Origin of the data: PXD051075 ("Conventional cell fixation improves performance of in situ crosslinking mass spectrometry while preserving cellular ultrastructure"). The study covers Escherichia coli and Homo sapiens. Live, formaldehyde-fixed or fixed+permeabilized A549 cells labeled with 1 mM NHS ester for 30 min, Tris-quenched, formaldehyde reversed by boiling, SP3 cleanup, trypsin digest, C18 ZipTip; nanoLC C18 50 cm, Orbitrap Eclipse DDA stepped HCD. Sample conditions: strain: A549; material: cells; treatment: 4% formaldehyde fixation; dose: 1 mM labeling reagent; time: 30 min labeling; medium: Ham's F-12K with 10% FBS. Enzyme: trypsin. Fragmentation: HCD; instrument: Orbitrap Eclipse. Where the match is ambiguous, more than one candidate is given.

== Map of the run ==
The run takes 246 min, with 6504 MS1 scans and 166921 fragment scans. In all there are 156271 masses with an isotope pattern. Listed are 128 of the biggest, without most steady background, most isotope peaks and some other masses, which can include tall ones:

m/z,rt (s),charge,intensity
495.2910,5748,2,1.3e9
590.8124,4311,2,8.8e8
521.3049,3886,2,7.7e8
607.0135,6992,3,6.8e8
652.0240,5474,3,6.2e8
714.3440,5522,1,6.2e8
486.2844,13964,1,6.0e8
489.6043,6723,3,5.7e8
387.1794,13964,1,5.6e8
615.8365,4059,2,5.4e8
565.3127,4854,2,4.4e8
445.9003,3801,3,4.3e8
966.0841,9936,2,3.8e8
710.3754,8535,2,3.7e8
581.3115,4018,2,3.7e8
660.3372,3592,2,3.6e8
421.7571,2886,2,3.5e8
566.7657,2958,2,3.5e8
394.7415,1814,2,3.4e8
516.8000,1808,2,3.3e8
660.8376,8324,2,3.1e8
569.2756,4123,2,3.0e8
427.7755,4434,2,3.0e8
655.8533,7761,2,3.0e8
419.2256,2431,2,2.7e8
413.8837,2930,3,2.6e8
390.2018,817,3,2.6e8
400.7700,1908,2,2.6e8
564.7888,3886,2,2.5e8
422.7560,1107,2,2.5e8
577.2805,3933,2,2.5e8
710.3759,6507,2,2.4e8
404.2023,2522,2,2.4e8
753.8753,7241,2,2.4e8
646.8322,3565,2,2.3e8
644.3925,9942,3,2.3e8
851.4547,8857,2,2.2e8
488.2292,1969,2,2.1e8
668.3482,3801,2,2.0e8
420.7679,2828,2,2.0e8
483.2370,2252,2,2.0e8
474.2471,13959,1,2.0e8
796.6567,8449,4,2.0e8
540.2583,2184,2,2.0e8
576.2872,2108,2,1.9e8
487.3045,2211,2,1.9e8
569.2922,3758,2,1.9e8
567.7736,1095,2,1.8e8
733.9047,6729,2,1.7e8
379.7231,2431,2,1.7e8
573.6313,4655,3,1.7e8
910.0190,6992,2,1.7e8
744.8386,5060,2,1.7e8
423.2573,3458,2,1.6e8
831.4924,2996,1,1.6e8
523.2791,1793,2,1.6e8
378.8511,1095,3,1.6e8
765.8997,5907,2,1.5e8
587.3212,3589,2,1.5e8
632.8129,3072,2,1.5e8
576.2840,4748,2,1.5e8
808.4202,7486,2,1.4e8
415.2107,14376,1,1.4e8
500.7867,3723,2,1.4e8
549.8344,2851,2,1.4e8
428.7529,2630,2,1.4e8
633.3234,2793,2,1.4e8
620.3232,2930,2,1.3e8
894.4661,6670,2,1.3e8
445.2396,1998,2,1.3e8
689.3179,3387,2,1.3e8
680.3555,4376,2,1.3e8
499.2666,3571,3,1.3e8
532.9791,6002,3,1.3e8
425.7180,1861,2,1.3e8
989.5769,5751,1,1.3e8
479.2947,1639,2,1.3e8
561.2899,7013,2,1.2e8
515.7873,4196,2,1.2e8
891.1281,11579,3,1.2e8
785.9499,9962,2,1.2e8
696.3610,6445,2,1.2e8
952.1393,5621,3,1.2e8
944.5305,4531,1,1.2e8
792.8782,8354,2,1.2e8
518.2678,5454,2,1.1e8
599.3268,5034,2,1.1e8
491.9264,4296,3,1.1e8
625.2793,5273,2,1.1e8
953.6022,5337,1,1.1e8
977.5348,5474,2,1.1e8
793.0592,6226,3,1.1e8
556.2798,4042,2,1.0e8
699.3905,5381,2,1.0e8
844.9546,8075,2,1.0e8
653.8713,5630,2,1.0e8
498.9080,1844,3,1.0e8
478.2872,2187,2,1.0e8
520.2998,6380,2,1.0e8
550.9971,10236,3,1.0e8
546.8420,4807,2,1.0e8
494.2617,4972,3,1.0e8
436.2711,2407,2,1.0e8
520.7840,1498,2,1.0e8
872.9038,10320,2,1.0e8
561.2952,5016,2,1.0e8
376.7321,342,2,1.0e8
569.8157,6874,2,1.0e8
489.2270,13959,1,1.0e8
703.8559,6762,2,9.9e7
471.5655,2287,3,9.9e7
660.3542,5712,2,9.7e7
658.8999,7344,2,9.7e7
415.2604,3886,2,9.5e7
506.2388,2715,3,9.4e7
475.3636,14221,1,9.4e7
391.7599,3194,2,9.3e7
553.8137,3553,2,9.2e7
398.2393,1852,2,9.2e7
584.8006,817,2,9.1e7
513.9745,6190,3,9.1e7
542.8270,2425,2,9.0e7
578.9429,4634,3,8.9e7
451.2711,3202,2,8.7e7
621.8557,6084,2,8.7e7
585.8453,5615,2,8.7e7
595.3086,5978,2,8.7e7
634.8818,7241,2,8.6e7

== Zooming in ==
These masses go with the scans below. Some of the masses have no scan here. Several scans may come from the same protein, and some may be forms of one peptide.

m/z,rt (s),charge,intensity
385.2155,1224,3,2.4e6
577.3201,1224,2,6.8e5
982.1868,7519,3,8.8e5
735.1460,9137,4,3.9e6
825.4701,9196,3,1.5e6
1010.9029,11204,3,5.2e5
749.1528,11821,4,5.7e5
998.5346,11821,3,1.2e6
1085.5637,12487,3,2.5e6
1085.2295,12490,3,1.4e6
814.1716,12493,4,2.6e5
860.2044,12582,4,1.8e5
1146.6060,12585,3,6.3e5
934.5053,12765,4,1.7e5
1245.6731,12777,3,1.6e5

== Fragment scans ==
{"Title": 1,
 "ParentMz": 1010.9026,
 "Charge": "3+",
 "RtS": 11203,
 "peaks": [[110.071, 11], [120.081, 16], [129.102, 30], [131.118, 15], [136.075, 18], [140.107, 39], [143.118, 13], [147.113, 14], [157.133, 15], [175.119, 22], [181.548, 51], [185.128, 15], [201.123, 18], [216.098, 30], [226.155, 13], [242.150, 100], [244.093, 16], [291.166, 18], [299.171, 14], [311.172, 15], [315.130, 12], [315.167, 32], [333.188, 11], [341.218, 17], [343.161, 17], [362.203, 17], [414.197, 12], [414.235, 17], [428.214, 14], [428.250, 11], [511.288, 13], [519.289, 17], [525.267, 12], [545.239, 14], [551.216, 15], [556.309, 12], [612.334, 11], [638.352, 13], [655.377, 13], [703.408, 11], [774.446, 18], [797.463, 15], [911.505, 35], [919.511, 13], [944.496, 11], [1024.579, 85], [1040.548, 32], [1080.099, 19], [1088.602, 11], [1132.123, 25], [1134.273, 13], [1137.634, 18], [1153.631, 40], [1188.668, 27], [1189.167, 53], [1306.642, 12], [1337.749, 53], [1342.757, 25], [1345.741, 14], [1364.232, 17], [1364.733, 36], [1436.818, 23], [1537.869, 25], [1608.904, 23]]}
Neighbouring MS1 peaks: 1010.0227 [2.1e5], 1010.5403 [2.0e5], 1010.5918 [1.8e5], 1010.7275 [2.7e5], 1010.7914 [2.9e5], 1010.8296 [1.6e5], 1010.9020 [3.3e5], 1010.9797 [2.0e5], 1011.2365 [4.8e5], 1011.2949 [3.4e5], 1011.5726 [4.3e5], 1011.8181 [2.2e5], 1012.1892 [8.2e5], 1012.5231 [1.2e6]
Candidate peptides:
1) LQVTNVLSQPLTQATVK[Propionyl]LEHAK[Propionyl]SVASR - high
From: Dolichyl-diphosphooligosaccharide--protein glycosyltransferase subunit 2 (RPN2, P04844)
Fragment matches: 110.071 = imm(H), 175.119 = y1+, 201.123 = int VT, 216.098 = int TN, 242.150 = b2+, 315.167 = int VTN, 333.188 = y3+, 341.218 = b3+, 414.235 = int VTNV, 428.250 = int TNVL, 511.288 = int PLTQA, 519.289 = y5+, 556.309 = b5+, 612.334 = int PLTQAT, 638.352 = b6-NH3+, 655.377 = b6+, 703.408 = y6+, 774.446 = y7+, 911.505 = y8+, 919.511 = y16++, 1024.579 = y18++, 1040.548 = y9+, 1080.099 = y19-NH3++, 1088.602 = y19++, 1132.123 = y20++, 1153.631 = y10+, 1188.668 = y21++, 1189.167 = y21++ isotope, 1337.749 = y11+, 1345.741 = y24++, 1436.818 = y12+, 1537.869 = y13+, 1608.904 = y14+

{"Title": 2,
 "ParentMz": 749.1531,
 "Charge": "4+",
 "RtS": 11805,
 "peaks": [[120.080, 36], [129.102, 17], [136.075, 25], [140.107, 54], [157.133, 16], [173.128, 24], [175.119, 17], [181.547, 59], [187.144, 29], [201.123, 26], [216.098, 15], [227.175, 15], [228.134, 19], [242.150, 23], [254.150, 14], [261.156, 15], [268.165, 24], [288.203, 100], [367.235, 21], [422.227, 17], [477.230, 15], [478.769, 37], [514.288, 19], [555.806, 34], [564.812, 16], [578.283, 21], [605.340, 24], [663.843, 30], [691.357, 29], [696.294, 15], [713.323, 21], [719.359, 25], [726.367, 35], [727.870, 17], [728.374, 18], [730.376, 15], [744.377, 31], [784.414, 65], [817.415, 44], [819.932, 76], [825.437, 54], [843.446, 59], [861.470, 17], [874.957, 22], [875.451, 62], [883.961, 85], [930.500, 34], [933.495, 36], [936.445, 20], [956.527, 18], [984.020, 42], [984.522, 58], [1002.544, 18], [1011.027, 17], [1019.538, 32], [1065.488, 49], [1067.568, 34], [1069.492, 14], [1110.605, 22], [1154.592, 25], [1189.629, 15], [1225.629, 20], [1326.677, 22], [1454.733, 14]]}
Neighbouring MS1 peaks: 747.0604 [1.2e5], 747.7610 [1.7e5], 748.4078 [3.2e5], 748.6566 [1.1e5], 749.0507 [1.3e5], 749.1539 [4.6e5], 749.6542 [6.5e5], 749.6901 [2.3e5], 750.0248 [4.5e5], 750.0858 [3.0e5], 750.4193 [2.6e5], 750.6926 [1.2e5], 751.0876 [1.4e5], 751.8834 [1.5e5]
Candidate peptides:
1) LSK[Propionyl]EETVLATVQALQTASHLSQQADLR - high
From: Dolichyl-diphosphooligosaccharide--protein glycosyltransferase subunit 2 (RPN2, P04844)
Fragment matches: 173.128 = a2+, 175.119 = y1+, 201.123 = b2+, 216.098 = int SQ, 228.134 = int VQ, 242.150 = int LQ, 288.203 = y2+, 367.235 = b3-H2O+, 422.227 = b7++, 478.769 = b8++, 514.288 = b4+, 555.806 = b10-H2O++, 564.812 = b10++, 605.340 = b11-H2O++, 663.843 = y12++, 719.359 = y13-NH3++, 726.367 = b6-H2O+, 727.870 = y13++, 728.374 = y13++ isotope, 744.377 = b6+, 784.414 = y14++, 817.415 = y7+, 819.932 = y15++, 825.437 = b7-H2O+, 843.446 = b7+, 874.957 = y16-H2O++, 875.451 = y16-NH3++, 883.961 = y16++, 930.500 = y8+, 933.495 = y17++, 956.527 = b8+, 984.020 = y18++, 984.522 = y18++ isotope, 1011.027 = y19-NH3++, 1019.538 = y19++, 1067.568 = y9+, 1110.605 = b10-H2O+, 1154.592 = y10+, 1225.629 = y11+, 1326.677 = y12+, 1454.733 = y13+

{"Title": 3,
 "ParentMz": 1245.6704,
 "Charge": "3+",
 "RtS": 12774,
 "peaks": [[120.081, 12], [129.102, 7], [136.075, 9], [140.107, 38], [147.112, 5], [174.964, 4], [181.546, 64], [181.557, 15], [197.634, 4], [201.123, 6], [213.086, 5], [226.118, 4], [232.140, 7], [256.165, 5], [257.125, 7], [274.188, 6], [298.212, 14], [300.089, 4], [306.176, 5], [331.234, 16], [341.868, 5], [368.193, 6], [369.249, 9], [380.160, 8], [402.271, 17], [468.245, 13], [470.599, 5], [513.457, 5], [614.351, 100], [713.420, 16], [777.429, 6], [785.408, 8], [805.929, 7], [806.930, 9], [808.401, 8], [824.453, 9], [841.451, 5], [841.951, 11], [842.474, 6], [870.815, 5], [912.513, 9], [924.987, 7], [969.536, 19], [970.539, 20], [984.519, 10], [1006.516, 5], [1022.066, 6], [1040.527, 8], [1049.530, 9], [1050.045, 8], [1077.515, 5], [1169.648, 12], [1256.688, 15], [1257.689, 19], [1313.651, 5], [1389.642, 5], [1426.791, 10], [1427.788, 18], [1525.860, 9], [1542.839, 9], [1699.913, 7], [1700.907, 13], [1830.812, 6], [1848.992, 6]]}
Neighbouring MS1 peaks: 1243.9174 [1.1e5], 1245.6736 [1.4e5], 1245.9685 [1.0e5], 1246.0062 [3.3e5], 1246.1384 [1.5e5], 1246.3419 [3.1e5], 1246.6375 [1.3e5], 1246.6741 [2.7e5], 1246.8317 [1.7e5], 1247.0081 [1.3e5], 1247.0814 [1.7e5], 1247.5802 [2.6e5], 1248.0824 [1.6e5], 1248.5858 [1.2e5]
Candidate peptides:
1) LK[Propionyl]ASLDRPFTNLESAFYSIVGLSSLGAQVPDAK[Propionyl]K - low
From: Dolichyl-diphosphooligosaccharide--protein glycosyltransferase subunit 2 (RPN2, P04844), if the peptide is right
Fragment matches: 120.081 = imm(F), 129.102 = y1-H2O+, 136.075 = imm(Y), 147.112 = y1+, 201.123 = int SL, 213.086 = int PD, 256.165 = int K[Propionyl]A, 257.125 = int GAQ, 298.212 = b2+, 331.234 = y2+, 369.249 = b3+, 402.271 = y3+, 468.245 = int PDAK[Propionyl], 614.351 = y5+, 713.420 = y6+, 805.929 = b14-H2O++, 824.453 = y7-NH3+, 841.451 = b15-H2O++, 841.951 = b15-H2O++ isotope, 912.513 = y8+, 969.536 = y9+, 970.539 = y9+ isotope, 1040.527 = b18-NH3++, 1169.648 = y11+, 1256.688 = y12+, 1257.689 = y12+ isotope, 1426.791 = y14+, 1525.860 = y15+, 1699.913 = b15+, 1700.907 = b15+ isotope

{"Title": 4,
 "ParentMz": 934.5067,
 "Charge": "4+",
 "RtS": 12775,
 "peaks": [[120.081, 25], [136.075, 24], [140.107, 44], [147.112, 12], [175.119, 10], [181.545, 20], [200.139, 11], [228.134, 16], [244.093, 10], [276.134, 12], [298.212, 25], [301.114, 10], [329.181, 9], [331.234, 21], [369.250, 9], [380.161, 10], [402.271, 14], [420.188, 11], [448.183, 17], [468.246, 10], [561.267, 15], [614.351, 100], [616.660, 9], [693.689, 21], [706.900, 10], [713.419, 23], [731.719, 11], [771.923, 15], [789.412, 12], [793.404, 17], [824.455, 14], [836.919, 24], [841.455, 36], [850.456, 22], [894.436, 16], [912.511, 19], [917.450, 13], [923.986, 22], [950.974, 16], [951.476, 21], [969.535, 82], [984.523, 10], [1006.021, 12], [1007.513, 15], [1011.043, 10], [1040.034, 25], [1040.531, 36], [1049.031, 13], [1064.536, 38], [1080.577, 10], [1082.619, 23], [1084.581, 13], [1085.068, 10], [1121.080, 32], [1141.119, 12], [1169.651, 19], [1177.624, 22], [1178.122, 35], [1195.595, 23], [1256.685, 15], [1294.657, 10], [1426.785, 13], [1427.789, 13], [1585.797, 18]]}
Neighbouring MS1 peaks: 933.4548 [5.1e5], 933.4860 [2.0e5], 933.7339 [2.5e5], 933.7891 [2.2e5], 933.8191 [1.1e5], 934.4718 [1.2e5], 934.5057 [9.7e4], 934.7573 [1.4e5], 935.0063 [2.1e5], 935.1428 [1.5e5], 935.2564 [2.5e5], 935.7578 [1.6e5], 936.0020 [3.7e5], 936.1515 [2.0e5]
Candidate peptides:
1) LK[Propionyl]ASLDRPFTNLESAFYSIVGLSSLGAQVPDAK[Propionyl]K - high
From: Dolichyl-diphosphooligosaccharide--protein glycosyltransferase subunit 2 (RPN2, P04844)
Fragment matches: 120.081 = imm(F), 136.075 = imm(Y), 147.112 = y1+, 200.139 = int NL-CO, 228.134 = int NL, 298.212 = b2+, 329.181 = int TNL, 331.234 = y2+, 369.250 = b3+, 402.271 = y3+, 468.246 = int PDAK[Propionyl], 614.351 = y5+, 706.900 = b12++, 713.419 = y6+, 789.412 = b21+++, 824.455 = y7-NH3+, 841.455 = b15-H2O++, 850.456 = b15++, 912.511 = y8+, 923.986 = b16++, 969.535 = y9+, 1040.034 = b18-H2O++, 1040.531 = b18-NH3++, 1049.031 = b18++, 1082.619 = y10+, 1169.651 = y11+, 1256.685 = y12+, 1426.785 = y14+, 1427.789 = y14+ isotope

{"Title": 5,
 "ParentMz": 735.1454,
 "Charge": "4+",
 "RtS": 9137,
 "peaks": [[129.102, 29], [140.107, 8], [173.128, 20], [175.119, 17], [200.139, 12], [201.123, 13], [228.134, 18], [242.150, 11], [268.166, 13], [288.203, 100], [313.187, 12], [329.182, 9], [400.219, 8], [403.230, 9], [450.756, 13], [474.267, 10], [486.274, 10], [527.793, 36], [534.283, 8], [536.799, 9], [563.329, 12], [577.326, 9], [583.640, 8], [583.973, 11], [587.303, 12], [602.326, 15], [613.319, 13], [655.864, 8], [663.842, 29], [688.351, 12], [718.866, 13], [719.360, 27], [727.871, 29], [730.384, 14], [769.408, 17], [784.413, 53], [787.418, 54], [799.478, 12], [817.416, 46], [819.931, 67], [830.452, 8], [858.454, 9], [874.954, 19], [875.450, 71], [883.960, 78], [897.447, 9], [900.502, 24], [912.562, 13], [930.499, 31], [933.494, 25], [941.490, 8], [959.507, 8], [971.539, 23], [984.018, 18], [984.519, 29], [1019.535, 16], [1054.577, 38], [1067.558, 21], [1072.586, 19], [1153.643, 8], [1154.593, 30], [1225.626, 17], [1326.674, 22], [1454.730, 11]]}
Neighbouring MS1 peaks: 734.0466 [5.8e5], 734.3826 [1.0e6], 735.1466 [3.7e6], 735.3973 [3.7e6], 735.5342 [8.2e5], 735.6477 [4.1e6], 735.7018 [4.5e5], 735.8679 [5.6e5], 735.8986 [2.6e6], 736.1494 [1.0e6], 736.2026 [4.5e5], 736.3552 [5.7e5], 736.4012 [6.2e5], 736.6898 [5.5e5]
Compared with scan 2, the neutral mass is about 56.03 Da lighter. Recurring here: scan 2's y13+, y13++, y14++, y15++, y16++, y17++, y18++ and y19++. Moved by the same mass, divided by the ion's charge: scan 2's b6+ to 688.351, b7+ to 787.418, b8+ to 900.502, b8++ to 450.756, b10++ to 536.799.
Candidate peptides:
1) LSKEETVLATVQALQTASHLSQQADLR - very high
From: Dolichyl-diphosphooligosaccharide--protein glycosyltransferase subunit 2 (RPN2, P04844)
Fragment matches: 173.128 = a2+, 175.119 = y1+, 200.139 = int VQ-CO, 201.123 = b2+, 228.134 = int VQ, 242.150 = int LQ, 288.203 = y2+, 313.187 = int QAL, 329.182 = int TVQ, 400.219 = int ATVQ, 403.230 = y3+, 450.756 = b8++, 474.267 = y4+, 486.274 = b9++, 527.793 = b10-H2O++, 534.283 = y9++, 536.799 = b10++, 577.326 = b11-H2O++, 587.303 = b5+, 602.326 = y5+, 613.319 = y11++, 663.842 = y12++, 688.351 = b6+, 718.866 = y13-H2O++, 719.360 = y13-NH3++, 727.871 = y13++, 730.384 = y6+, 769.408 = b7-H2O+, 784.413 = y14++, 787.418 = b7+, 817.416 = y7+, 819.931 = y15++, 874.954 = y16-H2O++, 875.450 = y16-NH3++, 883.960 = y16++, 900.502 = b8+, 930.499 = y8+, 933.494 = y17++, 971.539 = b9+, 984.018 = y18++, 984.519 = y18++ isotope, 1019.535 = y19++, 1054.577 = b10-H2O+, 1067.558 = y9+, 1072.586 = b10+, 1153.643 = b11-H2O+, 1154.593 = y10+, 1225.626 = y11+, 1326.674 = y12+, 1454.730 = y13+

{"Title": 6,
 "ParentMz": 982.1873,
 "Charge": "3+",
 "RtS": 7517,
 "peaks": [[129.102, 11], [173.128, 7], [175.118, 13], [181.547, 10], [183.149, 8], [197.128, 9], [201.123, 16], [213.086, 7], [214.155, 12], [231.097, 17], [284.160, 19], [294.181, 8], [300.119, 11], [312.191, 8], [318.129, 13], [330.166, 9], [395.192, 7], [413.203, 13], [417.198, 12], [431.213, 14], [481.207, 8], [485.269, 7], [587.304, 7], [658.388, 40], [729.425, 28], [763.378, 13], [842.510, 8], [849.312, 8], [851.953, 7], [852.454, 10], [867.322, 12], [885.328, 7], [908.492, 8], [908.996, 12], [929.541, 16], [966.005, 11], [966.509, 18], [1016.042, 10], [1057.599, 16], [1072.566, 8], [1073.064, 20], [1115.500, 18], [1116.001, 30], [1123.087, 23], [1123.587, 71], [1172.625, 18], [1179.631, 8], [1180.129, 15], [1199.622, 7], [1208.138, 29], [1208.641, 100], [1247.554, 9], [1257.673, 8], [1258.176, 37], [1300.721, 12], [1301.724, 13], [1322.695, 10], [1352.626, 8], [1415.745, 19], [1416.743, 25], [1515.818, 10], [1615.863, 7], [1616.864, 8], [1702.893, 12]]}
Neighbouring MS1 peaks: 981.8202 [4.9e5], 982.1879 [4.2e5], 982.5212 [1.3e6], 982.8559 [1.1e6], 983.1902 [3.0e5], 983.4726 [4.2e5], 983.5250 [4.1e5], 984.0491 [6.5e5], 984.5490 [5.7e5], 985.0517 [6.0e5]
Candidate peptides:
1) ISTEVGITNVDLSTVDKDQSIAPK[Propionyl]TTR - high
From: Dolichyl-diphosphooligosaccharide--protein glycosyltransferase subunit 2 (RPN2, P04844)
Fragment matches: 173.128 = a2+, 175.118 = y1+, 201.123 = b2+, 284.160 = b3-H2O+, 300.119 = int STE-H2O, 318.129 = int STE, 330.166 = int TEV, 413.203 = b4-H2O+, 417.198 = int STEV, 431.213 = b4+, 587.304 = b6+, 658.388 = y5+, 729.425 = y6+, 842.510 = y7+, 851.953 = y15++, 852.454 = y15++ isotope, 908.492 = y16++, 908.996 = y16++ isotope, 929.541 = y8+, 966.005 = y17++, 966.509 = y17++ isotope, 1057.599 = y9+, 1072.566 = y19++, 1123.087 = y20++, 1172.625 = y10+, 1179.631 = y21++, 1180.129 = y21++ isotope, 1199.622 = y22-NH3++, 1208.138 = y22++, 1257.673 = y23++, 1300.721 = y11+, 1301.724 = y11+ isotope, 1415.745 = y12+, 1416.743 = y12+ isotope, 1615.863 = y14+, 1616.864 = y14+ isotope, 1702.893 = y15+

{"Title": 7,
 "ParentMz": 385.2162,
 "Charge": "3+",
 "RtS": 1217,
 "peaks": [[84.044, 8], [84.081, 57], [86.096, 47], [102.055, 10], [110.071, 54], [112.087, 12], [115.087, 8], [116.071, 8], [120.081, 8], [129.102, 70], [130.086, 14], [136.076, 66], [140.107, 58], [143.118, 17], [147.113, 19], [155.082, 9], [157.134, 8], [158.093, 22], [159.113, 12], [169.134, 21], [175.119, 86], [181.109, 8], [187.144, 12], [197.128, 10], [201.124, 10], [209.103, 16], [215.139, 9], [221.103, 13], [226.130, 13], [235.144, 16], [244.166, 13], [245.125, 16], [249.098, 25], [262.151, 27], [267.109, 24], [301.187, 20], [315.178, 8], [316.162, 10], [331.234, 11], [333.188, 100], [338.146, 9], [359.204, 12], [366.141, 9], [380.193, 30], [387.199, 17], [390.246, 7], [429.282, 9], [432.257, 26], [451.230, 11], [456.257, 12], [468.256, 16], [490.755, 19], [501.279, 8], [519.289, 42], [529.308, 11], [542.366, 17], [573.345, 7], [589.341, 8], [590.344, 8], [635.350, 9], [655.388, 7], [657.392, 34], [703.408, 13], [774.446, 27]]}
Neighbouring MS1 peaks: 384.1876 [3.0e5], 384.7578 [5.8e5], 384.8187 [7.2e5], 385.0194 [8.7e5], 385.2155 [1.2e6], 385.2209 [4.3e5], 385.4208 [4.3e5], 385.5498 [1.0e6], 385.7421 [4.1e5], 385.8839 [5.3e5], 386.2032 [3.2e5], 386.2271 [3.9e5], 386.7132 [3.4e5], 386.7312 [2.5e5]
Relative to scan 1, this peptide measures about 1877.06 Da lighter. The peaks in common include scan 1's y1+, y3+, y5+, y6+ and y7+.
Candidate peptides:
1) LEHAK[Propionyl]SVASR - high
From: Dolichyl-diphosphooligosaccharide--protein glycosyltransferase subunit 2 (RPN2, P04844)
Fragment matches: 84.044 = imm(E-H2O), 86.096 = imm(L/I), 102.055 = imm(E), 110.071 = imm(H), 112.087 = imm(R-NH3), 158.093 = y1-NH3+, 175.119 = y1+, 181.109 = int HA-CO, 209.103 = int HA, 215.139 = a2+, 245.125 = y2-NH3+, 249.098 = int EH-H2O, 262.151 = y2+, 267.109 = int EH, 315.178 = y3-H2O+, 316.162 = y3-NH3+, 333.188 = y3+, 338.146 = int EHA, 380.193 = b3+, 432.257 = y4+, 451.230 = b4+, 456.257 = y8++, 501.279 = y5-H2O+, 519.289 = y5+, 635.350 = b5+, 703.408 = y6+, 774.446 = y7+

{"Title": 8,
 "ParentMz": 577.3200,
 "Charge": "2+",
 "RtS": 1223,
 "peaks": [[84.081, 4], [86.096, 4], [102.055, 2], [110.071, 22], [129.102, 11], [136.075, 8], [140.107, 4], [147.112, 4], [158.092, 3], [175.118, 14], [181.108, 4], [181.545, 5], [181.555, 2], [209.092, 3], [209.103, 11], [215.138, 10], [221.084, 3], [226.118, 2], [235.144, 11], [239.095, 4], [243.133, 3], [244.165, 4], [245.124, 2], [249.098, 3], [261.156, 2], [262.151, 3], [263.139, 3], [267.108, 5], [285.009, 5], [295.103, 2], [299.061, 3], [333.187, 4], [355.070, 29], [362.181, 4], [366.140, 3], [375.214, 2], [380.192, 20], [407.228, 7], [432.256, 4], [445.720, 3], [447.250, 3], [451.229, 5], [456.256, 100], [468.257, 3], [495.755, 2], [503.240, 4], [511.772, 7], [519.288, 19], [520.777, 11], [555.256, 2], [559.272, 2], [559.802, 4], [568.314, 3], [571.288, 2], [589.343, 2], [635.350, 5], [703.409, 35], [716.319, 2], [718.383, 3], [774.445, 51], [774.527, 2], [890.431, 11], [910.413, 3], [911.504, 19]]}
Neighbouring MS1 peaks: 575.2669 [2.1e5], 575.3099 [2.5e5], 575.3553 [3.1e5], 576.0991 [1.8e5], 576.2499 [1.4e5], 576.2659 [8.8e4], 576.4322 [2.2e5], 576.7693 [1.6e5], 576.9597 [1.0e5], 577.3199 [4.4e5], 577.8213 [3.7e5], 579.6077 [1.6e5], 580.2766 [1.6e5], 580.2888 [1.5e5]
The same neutral mass as scan 7, at another charge and at about the same time. Shared peaks include that scan's y1+, y2+, y3+, y4+, y5+, y6+, y7+ and y8++.
Candidate peptides:
1) LEHAK[Propionyl]SVASR - high
From: Dolichyl-diphosphooligosaccharide--protein glycosyltransferase subunit 2 (RPN2, P04844)
Fragment matches: 86.096 = imm(L/I), 102.055 = imm(E), 110.071 = imm(H), 158.092 = y1-NH3+, 175.118 = y1+, 181.108 = int HA-CO, 209.103 = int HA, 215.138 = a2+, 243.133 = b2+, 245.124 = y2-NH3+, 249.098 = int EH-H2O, 262.151 = y2+, 267.108 = int EH, 333.187 = y3+, 362.181 = b3-H2O+, 380.192 = b3+, 432.256 = y4+, 447.250 = y8-H2O++, 451.229 = b4+, 456.256 = y8++, 511.772 = y9-H2O++, 519.288 = y5+, 520.777 = y9++, 568.314 = parent-H2O++, 635.350 = b5+, 703.409 = y6+, 774.445 = y7+, 911.504 = y8+

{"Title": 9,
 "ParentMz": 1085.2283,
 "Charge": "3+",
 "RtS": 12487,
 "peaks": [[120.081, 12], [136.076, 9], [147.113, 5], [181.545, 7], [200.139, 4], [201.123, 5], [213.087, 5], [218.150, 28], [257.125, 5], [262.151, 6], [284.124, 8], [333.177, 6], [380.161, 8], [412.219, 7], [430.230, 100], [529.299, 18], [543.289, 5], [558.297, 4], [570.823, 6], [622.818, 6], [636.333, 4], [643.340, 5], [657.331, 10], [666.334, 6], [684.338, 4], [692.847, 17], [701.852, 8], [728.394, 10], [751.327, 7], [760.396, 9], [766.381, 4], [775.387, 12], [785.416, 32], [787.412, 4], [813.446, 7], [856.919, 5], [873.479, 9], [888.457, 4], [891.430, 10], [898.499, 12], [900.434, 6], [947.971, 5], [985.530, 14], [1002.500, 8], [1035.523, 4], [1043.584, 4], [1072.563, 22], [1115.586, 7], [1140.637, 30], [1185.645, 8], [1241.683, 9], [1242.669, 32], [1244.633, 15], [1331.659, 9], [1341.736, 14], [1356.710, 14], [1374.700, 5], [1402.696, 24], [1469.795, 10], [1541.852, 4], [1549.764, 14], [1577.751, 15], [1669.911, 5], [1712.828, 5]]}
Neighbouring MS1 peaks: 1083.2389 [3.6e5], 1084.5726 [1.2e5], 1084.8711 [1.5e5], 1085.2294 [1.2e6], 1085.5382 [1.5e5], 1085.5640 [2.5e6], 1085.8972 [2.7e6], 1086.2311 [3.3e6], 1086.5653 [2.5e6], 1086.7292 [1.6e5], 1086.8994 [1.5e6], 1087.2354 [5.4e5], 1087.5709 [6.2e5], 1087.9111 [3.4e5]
Candidate peptides:
1) ASLDRPFTNLESAFYSIVGLSSLGAQVPDAK - very high
From: Dolichyl-diphosphooligosaccharide--protein glycosyltransferase subunit 2 (RPN2, P04844)
Fragment matches: 120.081 = imm(F), 136.076 = imm(Y), 147.113 = y1+, 200.139 = y2-H2O+, 201.123 = y2-NH3+, 213.087 = int PD, 218.150 = y2+, 257.125 = int GAQ, 284.124 = int PDA, 333.177 = y3+, 412.219 = y4-H2O+, 430.230 = y4+, 529.299 = y5+, 543.289 = b5+, 558.297 = b10++, 622.818 = b11++, 657.331 = b12-H2O++, 666.334 = b12++, 692.847 = b13-H2O++, 701.852 = b13++, 728.394 = y7+, 766.381 = b14-H2O++, 775.387 = b14++, 785.416 = y8+, 787.412 = b7+, 856.919 = b15++, 888.457 = b8+, 891.430 = b16-H2O++, 898.499 = y9+, 900.434 = b16++, 947.971 = b17-H2O++, 985.530 = y10+, 1002.500 = b9+, 1072.563 = y11+, 1115.586 = b10+, 1185.645 = y12+, 1242.669 = y13+, 1244.633 = b11+, 1331.659 = b12+, 1341.736 = y14+, 1374.700 = a13+, 1402.696 = b13+, 1541.852 = y16+, 1549.764 = b14+, 1712.828 = b15+

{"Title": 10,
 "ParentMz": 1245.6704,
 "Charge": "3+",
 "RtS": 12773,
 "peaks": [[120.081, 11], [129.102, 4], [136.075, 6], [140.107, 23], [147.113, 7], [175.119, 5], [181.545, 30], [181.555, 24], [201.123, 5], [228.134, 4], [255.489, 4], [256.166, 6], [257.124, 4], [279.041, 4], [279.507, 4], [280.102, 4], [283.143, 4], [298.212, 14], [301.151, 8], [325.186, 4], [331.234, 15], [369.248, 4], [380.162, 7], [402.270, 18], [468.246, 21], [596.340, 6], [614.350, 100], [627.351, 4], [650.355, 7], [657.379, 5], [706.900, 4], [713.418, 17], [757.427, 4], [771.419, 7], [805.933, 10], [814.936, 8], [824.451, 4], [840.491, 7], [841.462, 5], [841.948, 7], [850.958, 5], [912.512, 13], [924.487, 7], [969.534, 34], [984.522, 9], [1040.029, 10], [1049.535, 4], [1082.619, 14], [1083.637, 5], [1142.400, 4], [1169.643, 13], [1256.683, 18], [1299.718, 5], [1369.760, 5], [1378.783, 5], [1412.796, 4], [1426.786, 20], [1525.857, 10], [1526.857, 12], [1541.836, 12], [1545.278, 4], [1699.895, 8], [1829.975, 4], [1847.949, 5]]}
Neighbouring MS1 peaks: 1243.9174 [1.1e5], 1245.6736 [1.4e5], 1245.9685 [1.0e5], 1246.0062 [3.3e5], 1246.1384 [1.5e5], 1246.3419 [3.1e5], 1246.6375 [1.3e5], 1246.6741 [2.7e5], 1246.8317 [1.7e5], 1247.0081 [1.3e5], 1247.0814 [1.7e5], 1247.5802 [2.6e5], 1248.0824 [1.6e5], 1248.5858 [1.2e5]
Same neutral mass as scan 4, at another charge and at about the same time. The peaks in common include scan 4's y5+, y6+, y8+, y9+, y10+, y11+, y12+ and y14+.
Candidate peptides:
1) LK[Propionyl]ASLDRPFTNLESAFYSIVGLSSLGAQVPDAK[Propionyl]K - high
From: Dolichyl-diphosphooligosaccharide--protein glycosyltransferase subunit 2 (RPN2, P04844)
Fragment matches: 120.081 = imm(F), 129.102 = y1-H2O+, 136.075 = imm(Y), 147.113 = y1+, 201.123 = int SL, 228.134 = int NL, 256.166 = int K[Propionyl]A, 257.124 = int GAQ, 298.212 = b2+, 325.186 = int QVP, 331.234 = y2+, 369.248 = b3+, 402.270 = y3+, 468.246 = int PDAK[Propionyl], 596.340 = y5-H2O+, 614.350 = y5+, 650.355 = b11++, 706.900 = b12++, 713.418 = y6+, 771.419 = b13++, 805.933 = b14-H2O++, 814.936 = b14++, 824.451 = y7-NH3+, 840.491 = b7+, 912.512 = y8+, 969.534 = y9+, 1040.029 = b18-H2O++, 1082.619 = y10+, 1169.643 = y11+, 1256.683 = y12+, 1369.760 = y13+, 1412.796 = b12+, 1426.786 = y14+, 1525.857 = y15+, 1526.857 = y15+ isotope, 1541.836 = b13+, 1699.895 = b15+

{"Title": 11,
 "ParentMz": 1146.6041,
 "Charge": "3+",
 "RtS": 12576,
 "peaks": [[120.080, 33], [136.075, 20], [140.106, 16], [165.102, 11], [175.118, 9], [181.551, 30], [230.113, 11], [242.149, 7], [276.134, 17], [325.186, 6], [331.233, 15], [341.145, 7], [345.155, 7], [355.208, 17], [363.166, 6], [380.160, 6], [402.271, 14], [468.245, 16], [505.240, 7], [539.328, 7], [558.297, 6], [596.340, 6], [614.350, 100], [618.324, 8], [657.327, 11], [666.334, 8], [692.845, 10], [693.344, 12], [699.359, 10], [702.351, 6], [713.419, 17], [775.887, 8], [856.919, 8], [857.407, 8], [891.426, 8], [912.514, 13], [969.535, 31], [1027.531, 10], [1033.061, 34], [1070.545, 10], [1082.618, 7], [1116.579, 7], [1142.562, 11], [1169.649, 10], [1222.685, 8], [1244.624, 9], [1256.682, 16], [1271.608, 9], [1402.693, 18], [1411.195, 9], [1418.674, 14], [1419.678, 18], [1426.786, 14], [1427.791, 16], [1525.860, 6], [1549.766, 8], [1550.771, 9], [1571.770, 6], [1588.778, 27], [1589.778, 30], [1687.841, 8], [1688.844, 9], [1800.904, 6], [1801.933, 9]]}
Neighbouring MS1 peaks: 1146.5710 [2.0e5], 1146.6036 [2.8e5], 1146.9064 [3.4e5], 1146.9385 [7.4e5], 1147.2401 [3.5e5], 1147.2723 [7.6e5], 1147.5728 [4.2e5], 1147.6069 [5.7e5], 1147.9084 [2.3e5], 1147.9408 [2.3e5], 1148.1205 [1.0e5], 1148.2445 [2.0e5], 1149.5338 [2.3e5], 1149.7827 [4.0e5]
Relative to scan 10, the neutral mass is about 297.20 Da lighter. Shared peaks include scan 10's y6+, y8+, y9+, y10+, y11+, y12+, y14+ and y15+. Moved by the same mass, divided by the ion's charge: that scan's b12++ to 558.297 (b10++ here), b13+ to 1244.624 (b11+ here), b14++ to 666.334 (b12++ here), b15+ to 1402.693 (b13+ here).
Candidate peptides:
1) ASLDRPFTNLESAFYSIVGLSSLGAQVPDAK[Propionyl]K - high
From: Dolichyl-diphosphooligosaccharide--protein glycosyltransferase subunit 2 (RPN2, P04844)
Fragment matches: 120.080 = imm(F), 136.075 = imm(Y), 242.149 = int LGA, 325.186 = int QVP, 331.233 = y2+, 345.155 = int FTN-H2O, 363.166 = int FTN, 402.271 = y3+, 468.245 = int PDAK[Propionyl], 558.297 = b10++, 596.340 = y5-H2O+, 614.350 = y5+, 657.327 = b12-H2O++, 666.334 = b12++, 692.845 = b13-H2O++, 693.344 = b13-NH3++, 713.419 = y6+, 856.919 = b15++, 891.426 = b16-H2O++, 912.514 = y8+, 969.535 = y9+, 1082.618 = y10+, 1169.649 = y11+, 1244.624 = b11+, 1256.682 = y12+, 1402.693 = b13+, 1426.786 = y14+, 1427.791 = y14+ isotope, 1525.860 = y15+, 1549.766 = b14+, 1550.771 = b14+ isotope

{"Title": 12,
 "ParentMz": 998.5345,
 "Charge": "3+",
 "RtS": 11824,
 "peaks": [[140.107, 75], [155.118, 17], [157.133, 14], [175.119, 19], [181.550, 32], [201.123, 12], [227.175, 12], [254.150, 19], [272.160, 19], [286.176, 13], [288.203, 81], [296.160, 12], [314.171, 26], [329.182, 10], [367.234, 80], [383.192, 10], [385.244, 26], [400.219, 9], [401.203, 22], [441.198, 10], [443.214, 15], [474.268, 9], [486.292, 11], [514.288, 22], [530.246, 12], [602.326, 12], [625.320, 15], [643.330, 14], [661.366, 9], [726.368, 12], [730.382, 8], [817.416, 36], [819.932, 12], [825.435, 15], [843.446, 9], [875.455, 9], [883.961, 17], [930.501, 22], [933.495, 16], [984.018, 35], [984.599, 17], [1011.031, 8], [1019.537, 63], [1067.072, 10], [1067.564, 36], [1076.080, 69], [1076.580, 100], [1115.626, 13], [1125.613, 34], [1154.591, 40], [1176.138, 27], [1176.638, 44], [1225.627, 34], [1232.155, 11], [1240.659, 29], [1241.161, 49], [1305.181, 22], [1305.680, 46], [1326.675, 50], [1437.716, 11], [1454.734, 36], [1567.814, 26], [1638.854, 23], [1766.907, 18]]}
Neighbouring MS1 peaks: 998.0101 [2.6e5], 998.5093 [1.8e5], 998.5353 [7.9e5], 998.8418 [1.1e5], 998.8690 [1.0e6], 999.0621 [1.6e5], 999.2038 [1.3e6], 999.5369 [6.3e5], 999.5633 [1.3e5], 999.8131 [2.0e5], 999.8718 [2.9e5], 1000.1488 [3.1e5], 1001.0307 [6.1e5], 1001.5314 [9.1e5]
The same neutral mass as scan 2, at another charge and at about the same time. Recurring here: scan 2's y11+, y12+, y13+, y15++, y16++, y17++, y18++ and y19++.
Candidate peptides:
1) LSK[Propionyl]EETVLATVQALQTASHLSQQADLR - high
From: Dolichyl-diphosphooligosaccharide--protein glycosyltransferase subunit 2 (RPN2, P04844)
Fragment matches: 175.119 = y1+, 201.123 = b2+, 254.150 = int SK[Propionyl]-H2O, 272.160 = int SK[Propionyl], 286.176 = int LAT, 288.203 = y2+, 296.160 = int K[Propionyl]E-H2O, 314.171 = int K[Propionyl]E, 329.182 = int TVQ, 367.234 = b3-H2O+, 383.192 = int SK[Propionyl]E-H2O, 385.244 = b3+, 400.219 = int ATVQ, 401.203 = int SK[Propionyl]E, 443.214 = int K[Propionyl]EE, 474.268 = y4+, 486.292 = a4+, 514.288 = b4+, 530.246 = int SK[Propionyl]EE, 602.326 = y5+, 625.320 = b5-H2O+, 643.330 = b5+, 726.368 = b6-H2O+, 730.382 = y6+, 817.416 = y7+, 819.932 = y15++, 825.435 = b7-H2O+, 843.446 = b7+, 875.455 = y16-NH3++, 883.961 = y16++, 930.501 = y8+, 933.495 = y17++, 984.018 = y18++, 1011.031 = y19-NH3++, 1019.537 = y19++, 1067.072 = y20-H2O++, 1067.564 = y9+, 1076.080 = y20++, 1076.580 = y20++ isotope, 1125.613 = y21++, 1154.591 = y10+, 1176.138 = y22++, 1176.638 = y22++ isotope, 1225.627 = y11+, 1232.155 = y23-NH3++, 1240.659 = y23++, 1241.161 = y23++ isotope, 1305.181 = y24++, 1305.680 = y24++ isotope, 1326.675 = y12+, 1437.716 = y13-NH3+, 1454.734 = y13+, 1567.814 = y14+, 1638.854 = y15+, 1766.907 = y16+

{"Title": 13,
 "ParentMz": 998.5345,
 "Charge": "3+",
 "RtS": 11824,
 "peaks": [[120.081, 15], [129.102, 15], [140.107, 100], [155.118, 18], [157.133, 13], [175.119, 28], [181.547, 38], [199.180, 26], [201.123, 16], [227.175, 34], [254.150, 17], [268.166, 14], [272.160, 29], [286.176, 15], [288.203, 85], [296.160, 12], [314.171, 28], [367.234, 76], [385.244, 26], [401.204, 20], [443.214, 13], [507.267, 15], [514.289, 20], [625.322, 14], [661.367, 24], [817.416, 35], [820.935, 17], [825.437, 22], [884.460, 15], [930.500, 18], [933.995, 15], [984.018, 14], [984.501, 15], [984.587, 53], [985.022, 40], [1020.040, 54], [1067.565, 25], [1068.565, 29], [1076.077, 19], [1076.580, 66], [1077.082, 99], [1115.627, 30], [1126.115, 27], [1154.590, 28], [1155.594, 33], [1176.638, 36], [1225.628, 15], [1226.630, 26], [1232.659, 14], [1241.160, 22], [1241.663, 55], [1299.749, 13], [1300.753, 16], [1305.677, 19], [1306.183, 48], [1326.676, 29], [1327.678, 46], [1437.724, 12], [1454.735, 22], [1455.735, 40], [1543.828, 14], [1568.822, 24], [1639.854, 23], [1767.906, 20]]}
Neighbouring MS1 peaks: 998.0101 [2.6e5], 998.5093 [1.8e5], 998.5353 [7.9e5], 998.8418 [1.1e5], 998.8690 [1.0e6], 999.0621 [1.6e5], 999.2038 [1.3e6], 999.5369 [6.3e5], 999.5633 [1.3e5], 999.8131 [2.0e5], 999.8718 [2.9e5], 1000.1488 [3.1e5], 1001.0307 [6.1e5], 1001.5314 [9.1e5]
The same precursor as scan 12 and at about the same time. The peaks in common include that scan's y8+, y9+, y10+, y11+, y12+, y13+, y18++ and y20++.
Candidate peptides:
1) LSK[Propionyl]EETVLATVQALQTASHLSQQADLR - high
From: Dolichyl-diphosphooligosaccharide--protein glycosyltransferase subunit 2 (RPN2, P04844)
Fragment matches: 175.119 = y1+, 201.123 = b2+, 254.150 = int ATV-H2O, 268.166 = int LAT-H2O, 272.160 = int ATV, 286.176 = int LAT, 288.203 = y2+, 367.234 = b3-H2O+, 385.244 = b3+, 401.204 = int SK[Propionyl]E, 443.214 = int K[Propionyl]EE, 514.289 = b4+, 625.322 = b5-H2O+, 817.416 = y7+, 825.437 = b7-H2O+, 930.500 = y8+, 984.018 = y18++, 1067.565 = y9+, 1068.565 = y9+ isotope, 1076.077 = y20++, 1154.590 = y10+, 1155.594 = y10+ isotope, 1225.628 = y11+, 1326.676 = y12+, 1327.678 = y12+ isotope, 1454.735 = y13+

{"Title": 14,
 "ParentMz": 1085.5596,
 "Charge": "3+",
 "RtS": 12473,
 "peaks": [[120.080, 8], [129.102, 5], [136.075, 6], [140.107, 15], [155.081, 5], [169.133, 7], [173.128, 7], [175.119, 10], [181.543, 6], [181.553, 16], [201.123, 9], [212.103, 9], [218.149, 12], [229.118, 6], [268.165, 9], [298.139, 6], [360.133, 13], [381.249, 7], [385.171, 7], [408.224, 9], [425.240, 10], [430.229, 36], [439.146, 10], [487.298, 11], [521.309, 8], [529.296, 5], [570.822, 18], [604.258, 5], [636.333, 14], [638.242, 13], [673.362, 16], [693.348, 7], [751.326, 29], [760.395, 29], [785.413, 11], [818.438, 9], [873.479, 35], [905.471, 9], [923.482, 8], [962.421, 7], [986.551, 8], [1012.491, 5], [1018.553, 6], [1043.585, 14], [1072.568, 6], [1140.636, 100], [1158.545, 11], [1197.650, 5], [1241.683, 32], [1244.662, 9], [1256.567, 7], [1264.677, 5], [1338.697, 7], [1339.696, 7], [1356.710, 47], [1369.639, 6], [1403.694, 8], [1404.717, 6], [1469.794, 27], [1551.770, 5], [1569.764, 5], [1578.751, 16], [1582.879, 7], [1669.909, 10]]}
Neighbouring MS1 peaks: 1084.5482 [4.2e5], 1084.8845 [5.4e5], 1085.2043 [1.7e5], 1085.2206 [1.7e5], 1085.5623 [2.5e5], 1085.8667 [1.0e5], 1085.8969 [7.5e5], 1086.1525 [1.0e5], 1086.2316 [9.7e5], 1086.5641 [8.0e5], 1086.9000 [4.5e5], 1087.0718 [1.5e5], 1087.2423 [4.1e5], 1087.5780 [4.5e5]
Candidate peptides:
1) ASLDRPFTN[Deamidated]LESAFYSIVGLSSLGAQVPDAK - low
2) ASLDRPFTNLESAFYSIVGLSSLGAQVPDAK via the M+1 peak - very low
The 1 Da shift has two readings: isotope or deamidation.
From: Dolichyl-diphosphooligosaccharide--protein glycosyltransferase subunit 2 (RPN2, P04844), if the peptide is right
Fragment matches (best match): 120.080 = imm(F), 129.102 = y1-H2O+, 136.075 = imm(Y), 201.123 = y2-NH3+, 218.149 = y2+, 430.229 = y4+, 529.296 = y5+, 693.348 = b13-H2O++, 785.413 = y8+, 1072.568 = y11+, 1356.710 = y26++, 1403.694 = b13+, 1404.717 = b27-NH3++

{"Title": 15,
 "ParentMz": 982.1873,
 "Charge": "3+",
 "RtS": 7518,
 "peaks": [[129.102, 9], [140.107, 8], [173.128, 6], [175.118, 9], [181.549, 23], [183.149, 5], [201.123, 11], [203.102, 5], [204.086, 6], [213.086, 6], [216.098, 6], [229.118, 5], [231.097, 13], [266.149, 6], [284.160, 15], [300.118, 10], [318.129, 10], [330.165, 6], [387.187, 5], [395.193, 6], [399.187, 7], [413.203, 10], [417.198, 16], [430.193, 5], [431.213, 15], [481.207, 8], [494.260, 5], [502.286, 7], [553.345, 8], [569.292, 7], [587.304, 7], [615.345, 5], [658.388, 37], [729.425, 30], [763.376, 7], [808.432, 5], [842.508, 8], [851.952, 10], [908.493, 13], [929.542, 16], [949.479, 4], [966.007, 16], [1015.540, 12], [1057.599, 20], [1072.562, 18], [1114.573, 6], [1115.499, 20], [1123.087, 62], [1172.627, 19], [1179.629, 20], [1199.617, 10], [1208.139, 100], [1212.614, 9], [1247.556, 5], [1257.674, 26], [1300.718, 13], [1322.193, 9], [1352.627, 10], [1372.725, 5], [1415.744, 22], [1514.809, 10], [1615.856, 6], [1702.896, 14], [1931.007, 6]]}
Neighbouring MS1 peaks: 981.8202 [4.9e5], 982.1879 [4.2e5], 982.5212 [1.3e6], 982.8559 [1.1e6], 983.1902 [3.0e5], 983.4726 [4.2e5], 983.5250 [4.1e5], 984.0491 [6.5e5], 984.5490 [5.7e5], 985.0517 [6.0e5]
The same precursor as scan 6 and at about the same time. Shared peaks include scan 6's y15++, y16++, y17++, y19++, y20++, y21++, y22++ and y23++.
Candidate peptides:
1) ISTEVGITNVDLSTVDKDQSIAPK[Propionyl]TTR - high
From: Dolichyl-diphosphooligosaccharide--protein glycosyltransferase subunit 2 (RPN2, P04844)
Fragment matches: 173.128 = a2+, 175.118 = y1+, 201.123 = b2+, 203.102 = int TT, 213.086 = int TE-H2O, 216.098 = int TN, 229.118 = int EV, 231.097 = int TE, 284.160 = b3-H2O+, 300.118 = int STE-H2O, 318.129 = int STE, 330.165 = int TEV, 387.187 = int TEVG, 413.203 = b4-H2O+, 417.198 = int STEV, 430.193 = int TNVD, 431.213 = b4+, 569.292 = b6-H2O+, 587.304 = b6+, 658.388 = y5+, 729.425 = y6+, 808.432 = y14++, 842.508 = y7+, 851.952 = y15++, 908.493 = y16++, 929.542 = y8+, 966.007 = y17++, 1015.540 = y18++, 1057.599 = y9+, 1072.562 = y19++, 1114.573 = y20-NH3++, 1123.087 = y20++, 1172.627 = y10+, 1179.629 = y21++, 1199.617 = y22-NH3++, 1208.139 = y22++, 1257.674 = y23++, 1300.718 = y11+, 1322.193 = y24++, 1372.725 = y25++, 1415.744 = y12+, 1514.809 = y13+, 1615.856 = y14+, 1702.896 = y15+, 1931.007 = y17+

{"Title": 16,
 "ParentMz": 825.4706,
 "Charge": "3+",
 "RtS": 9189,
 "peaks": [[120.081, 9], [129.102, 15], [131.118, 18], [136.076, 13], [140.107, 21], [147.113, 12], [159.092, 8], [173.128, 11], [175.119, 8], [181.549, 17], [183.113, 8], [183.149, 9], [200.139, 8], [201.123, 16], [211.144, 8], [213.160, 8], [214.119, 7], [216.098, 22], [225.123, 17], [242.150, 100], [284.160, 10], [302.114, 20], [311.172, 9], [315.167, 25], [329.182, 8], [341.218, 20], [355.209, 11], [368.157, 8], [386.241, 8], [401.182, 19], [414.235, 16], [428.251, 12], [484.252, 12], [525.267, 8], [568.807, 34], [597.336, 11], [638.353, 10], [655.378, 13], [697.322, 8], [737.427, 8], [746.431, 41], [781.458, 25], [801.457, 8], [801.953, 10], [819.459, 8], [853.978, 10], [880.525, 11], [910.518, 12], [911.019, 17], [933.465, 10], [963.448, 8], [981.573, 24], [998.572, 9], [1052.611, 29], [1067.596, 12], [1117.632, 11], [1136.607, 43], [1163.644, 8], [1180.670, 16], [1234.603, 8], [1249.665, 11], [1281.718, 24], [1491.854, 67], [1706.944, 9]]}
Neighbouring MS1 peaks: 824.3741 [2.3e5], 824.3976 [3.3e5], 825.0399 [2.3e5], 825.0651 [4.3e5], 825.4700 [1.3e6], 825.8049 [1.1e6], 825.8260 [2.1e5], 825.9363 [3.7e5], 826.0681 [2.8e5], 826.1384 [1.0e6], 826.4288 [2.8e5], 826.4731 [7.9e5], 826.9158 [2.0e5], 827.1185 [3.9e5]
Compared with scan 1, this peptide measures about 556.30 Da lighter. Shared peaks include that scan's b2+, b3+ and b6+. Moved by the same mass: that scan's y6+ to 147.113 (y1+ here), y8+ to 355.209 (y3+ here), y9+ to 484.252 (y4+ here), y10+ to 597.336 (y5+ here), y11+ to 781.458 (y6+ here).
Candidate peptides:
1) LQVTNVLSQPLTQATVK[Propionyl]LEHAK - high
From: Dolichyl-diphosphooligosaccharide--protein glycosyltransferase subunit 2 (RPN2, P04844)
Fragment matches: 129.102 = y1-H2O+, 147.113 = y1+, 183.149 = int PL-CO, 200.139 = y2-H2O+, 201.123 = y2-NH3+, 211.144 = int PL, 213.160 = int VL, 214.119 = int NV, 216.098 = int TN, 225.123 = b2-NH3+, 242.150 = b2+, 311.172 = int QVT-H2O, 315.167 = int VTN, 329.182 = int QVT, 341.218 = b3+, 355.209 = y3+, 414.235 = int VTNV, 428.251 = int TNVL, 484.252 = y4+, 597.336 = y5+, 638.353 = b6-NH3+, 655.378 = b6+, 737.427 = y13-H2O++, 746.431 = y13++, 781.458 = y6+, 801.457 = y14-H2O++, 801.953 = y14-NH3++, 853.978 = y15++, 880.525 = y7+, 910.518 = y16++, 911.019 = y16++ isotope, 981.573 = y8+, 1052.611 = y9+, 1067.596 = y19++, 1163.644 = y10-NH3+, 1180.670 = y10+, 1281.718 = y11+, 1491.854 = y13+, 1706.944 = y15+

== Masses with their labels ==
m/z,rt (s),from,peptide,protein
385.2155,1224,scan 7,LEHAK[Propionyl]SVASR,RPN2
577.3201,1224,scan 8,LEHAK[Propionyl]SVASR,RPN2
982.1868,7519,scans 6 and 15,ISTEVGITNVDLSTVDKDQSIAPK[Propionyl]TTR,RPN2
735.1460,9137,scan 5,LSKEETVLATVQALQTASHLSQQADLR,RPN2
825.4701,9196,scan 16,LQVTNVLSQPLTQATVK[Propionyl]LEHAK,RPN2
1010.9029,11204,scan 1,LQVTNVLSQPLTQATVK[Propionyl]LEHAK[Propionyl]SVASR,RPN2
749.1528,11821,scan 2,LSK[Propionyl]EETVLATVQALQTASHLSQQADLR,RPN2
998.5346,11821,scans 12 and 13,LSK[Propionyl]EETVLATVQALQTASHLSQQADLR,RPN2
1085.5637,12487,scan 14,ASLDRPFTN[Deamidated]LESAFYSIVGLSSLGAQVPDAK (only a guess),"RPN2, if the peptide is right"
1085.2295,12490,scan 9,ASLDRPFTNLESAFYSIVGLSSLGAQVPDAK,RPN2
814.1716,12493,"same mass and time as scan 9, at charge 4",ASLDRPFTNLESAFYSIVGLSSLGAQVPDAK,RPN2
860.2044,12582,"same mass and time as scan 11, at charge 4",ASLDRPFTNLESAFYSIVGLSSLGAQVPDAK[Propionyl]K,RPN2
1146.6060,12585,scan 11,ASLDRPFTNLESAFYSIVGLSSLGAQVPDAK[Propionyl]K,RPN2
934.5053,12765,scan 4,LK[Propionyl]ASLDRPFTNLESAFYSIVGLSSLGAQVPDAK[Propionyl]K,RPN2
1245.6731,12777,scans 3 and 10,LK[Propionyl]ASLDRPFTNLESAFYSIVGLSSLGAQVPDAK[Propionyl]K,RPN2

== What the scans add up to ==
- Scans 1, 2, 4, 5, 6, 7, 8, 9, 10, 11, 12, 13, 15 and 16: 8 peptides of Dolichyl-diphosphooligosaccharide--protein glycosyltransferase subunit 2 (RPN2, P04844). These scans cover residues 37-70, 152-178, 290-316 and 369-395 of its 631 residues. Scans 3 and 14 may belong here too.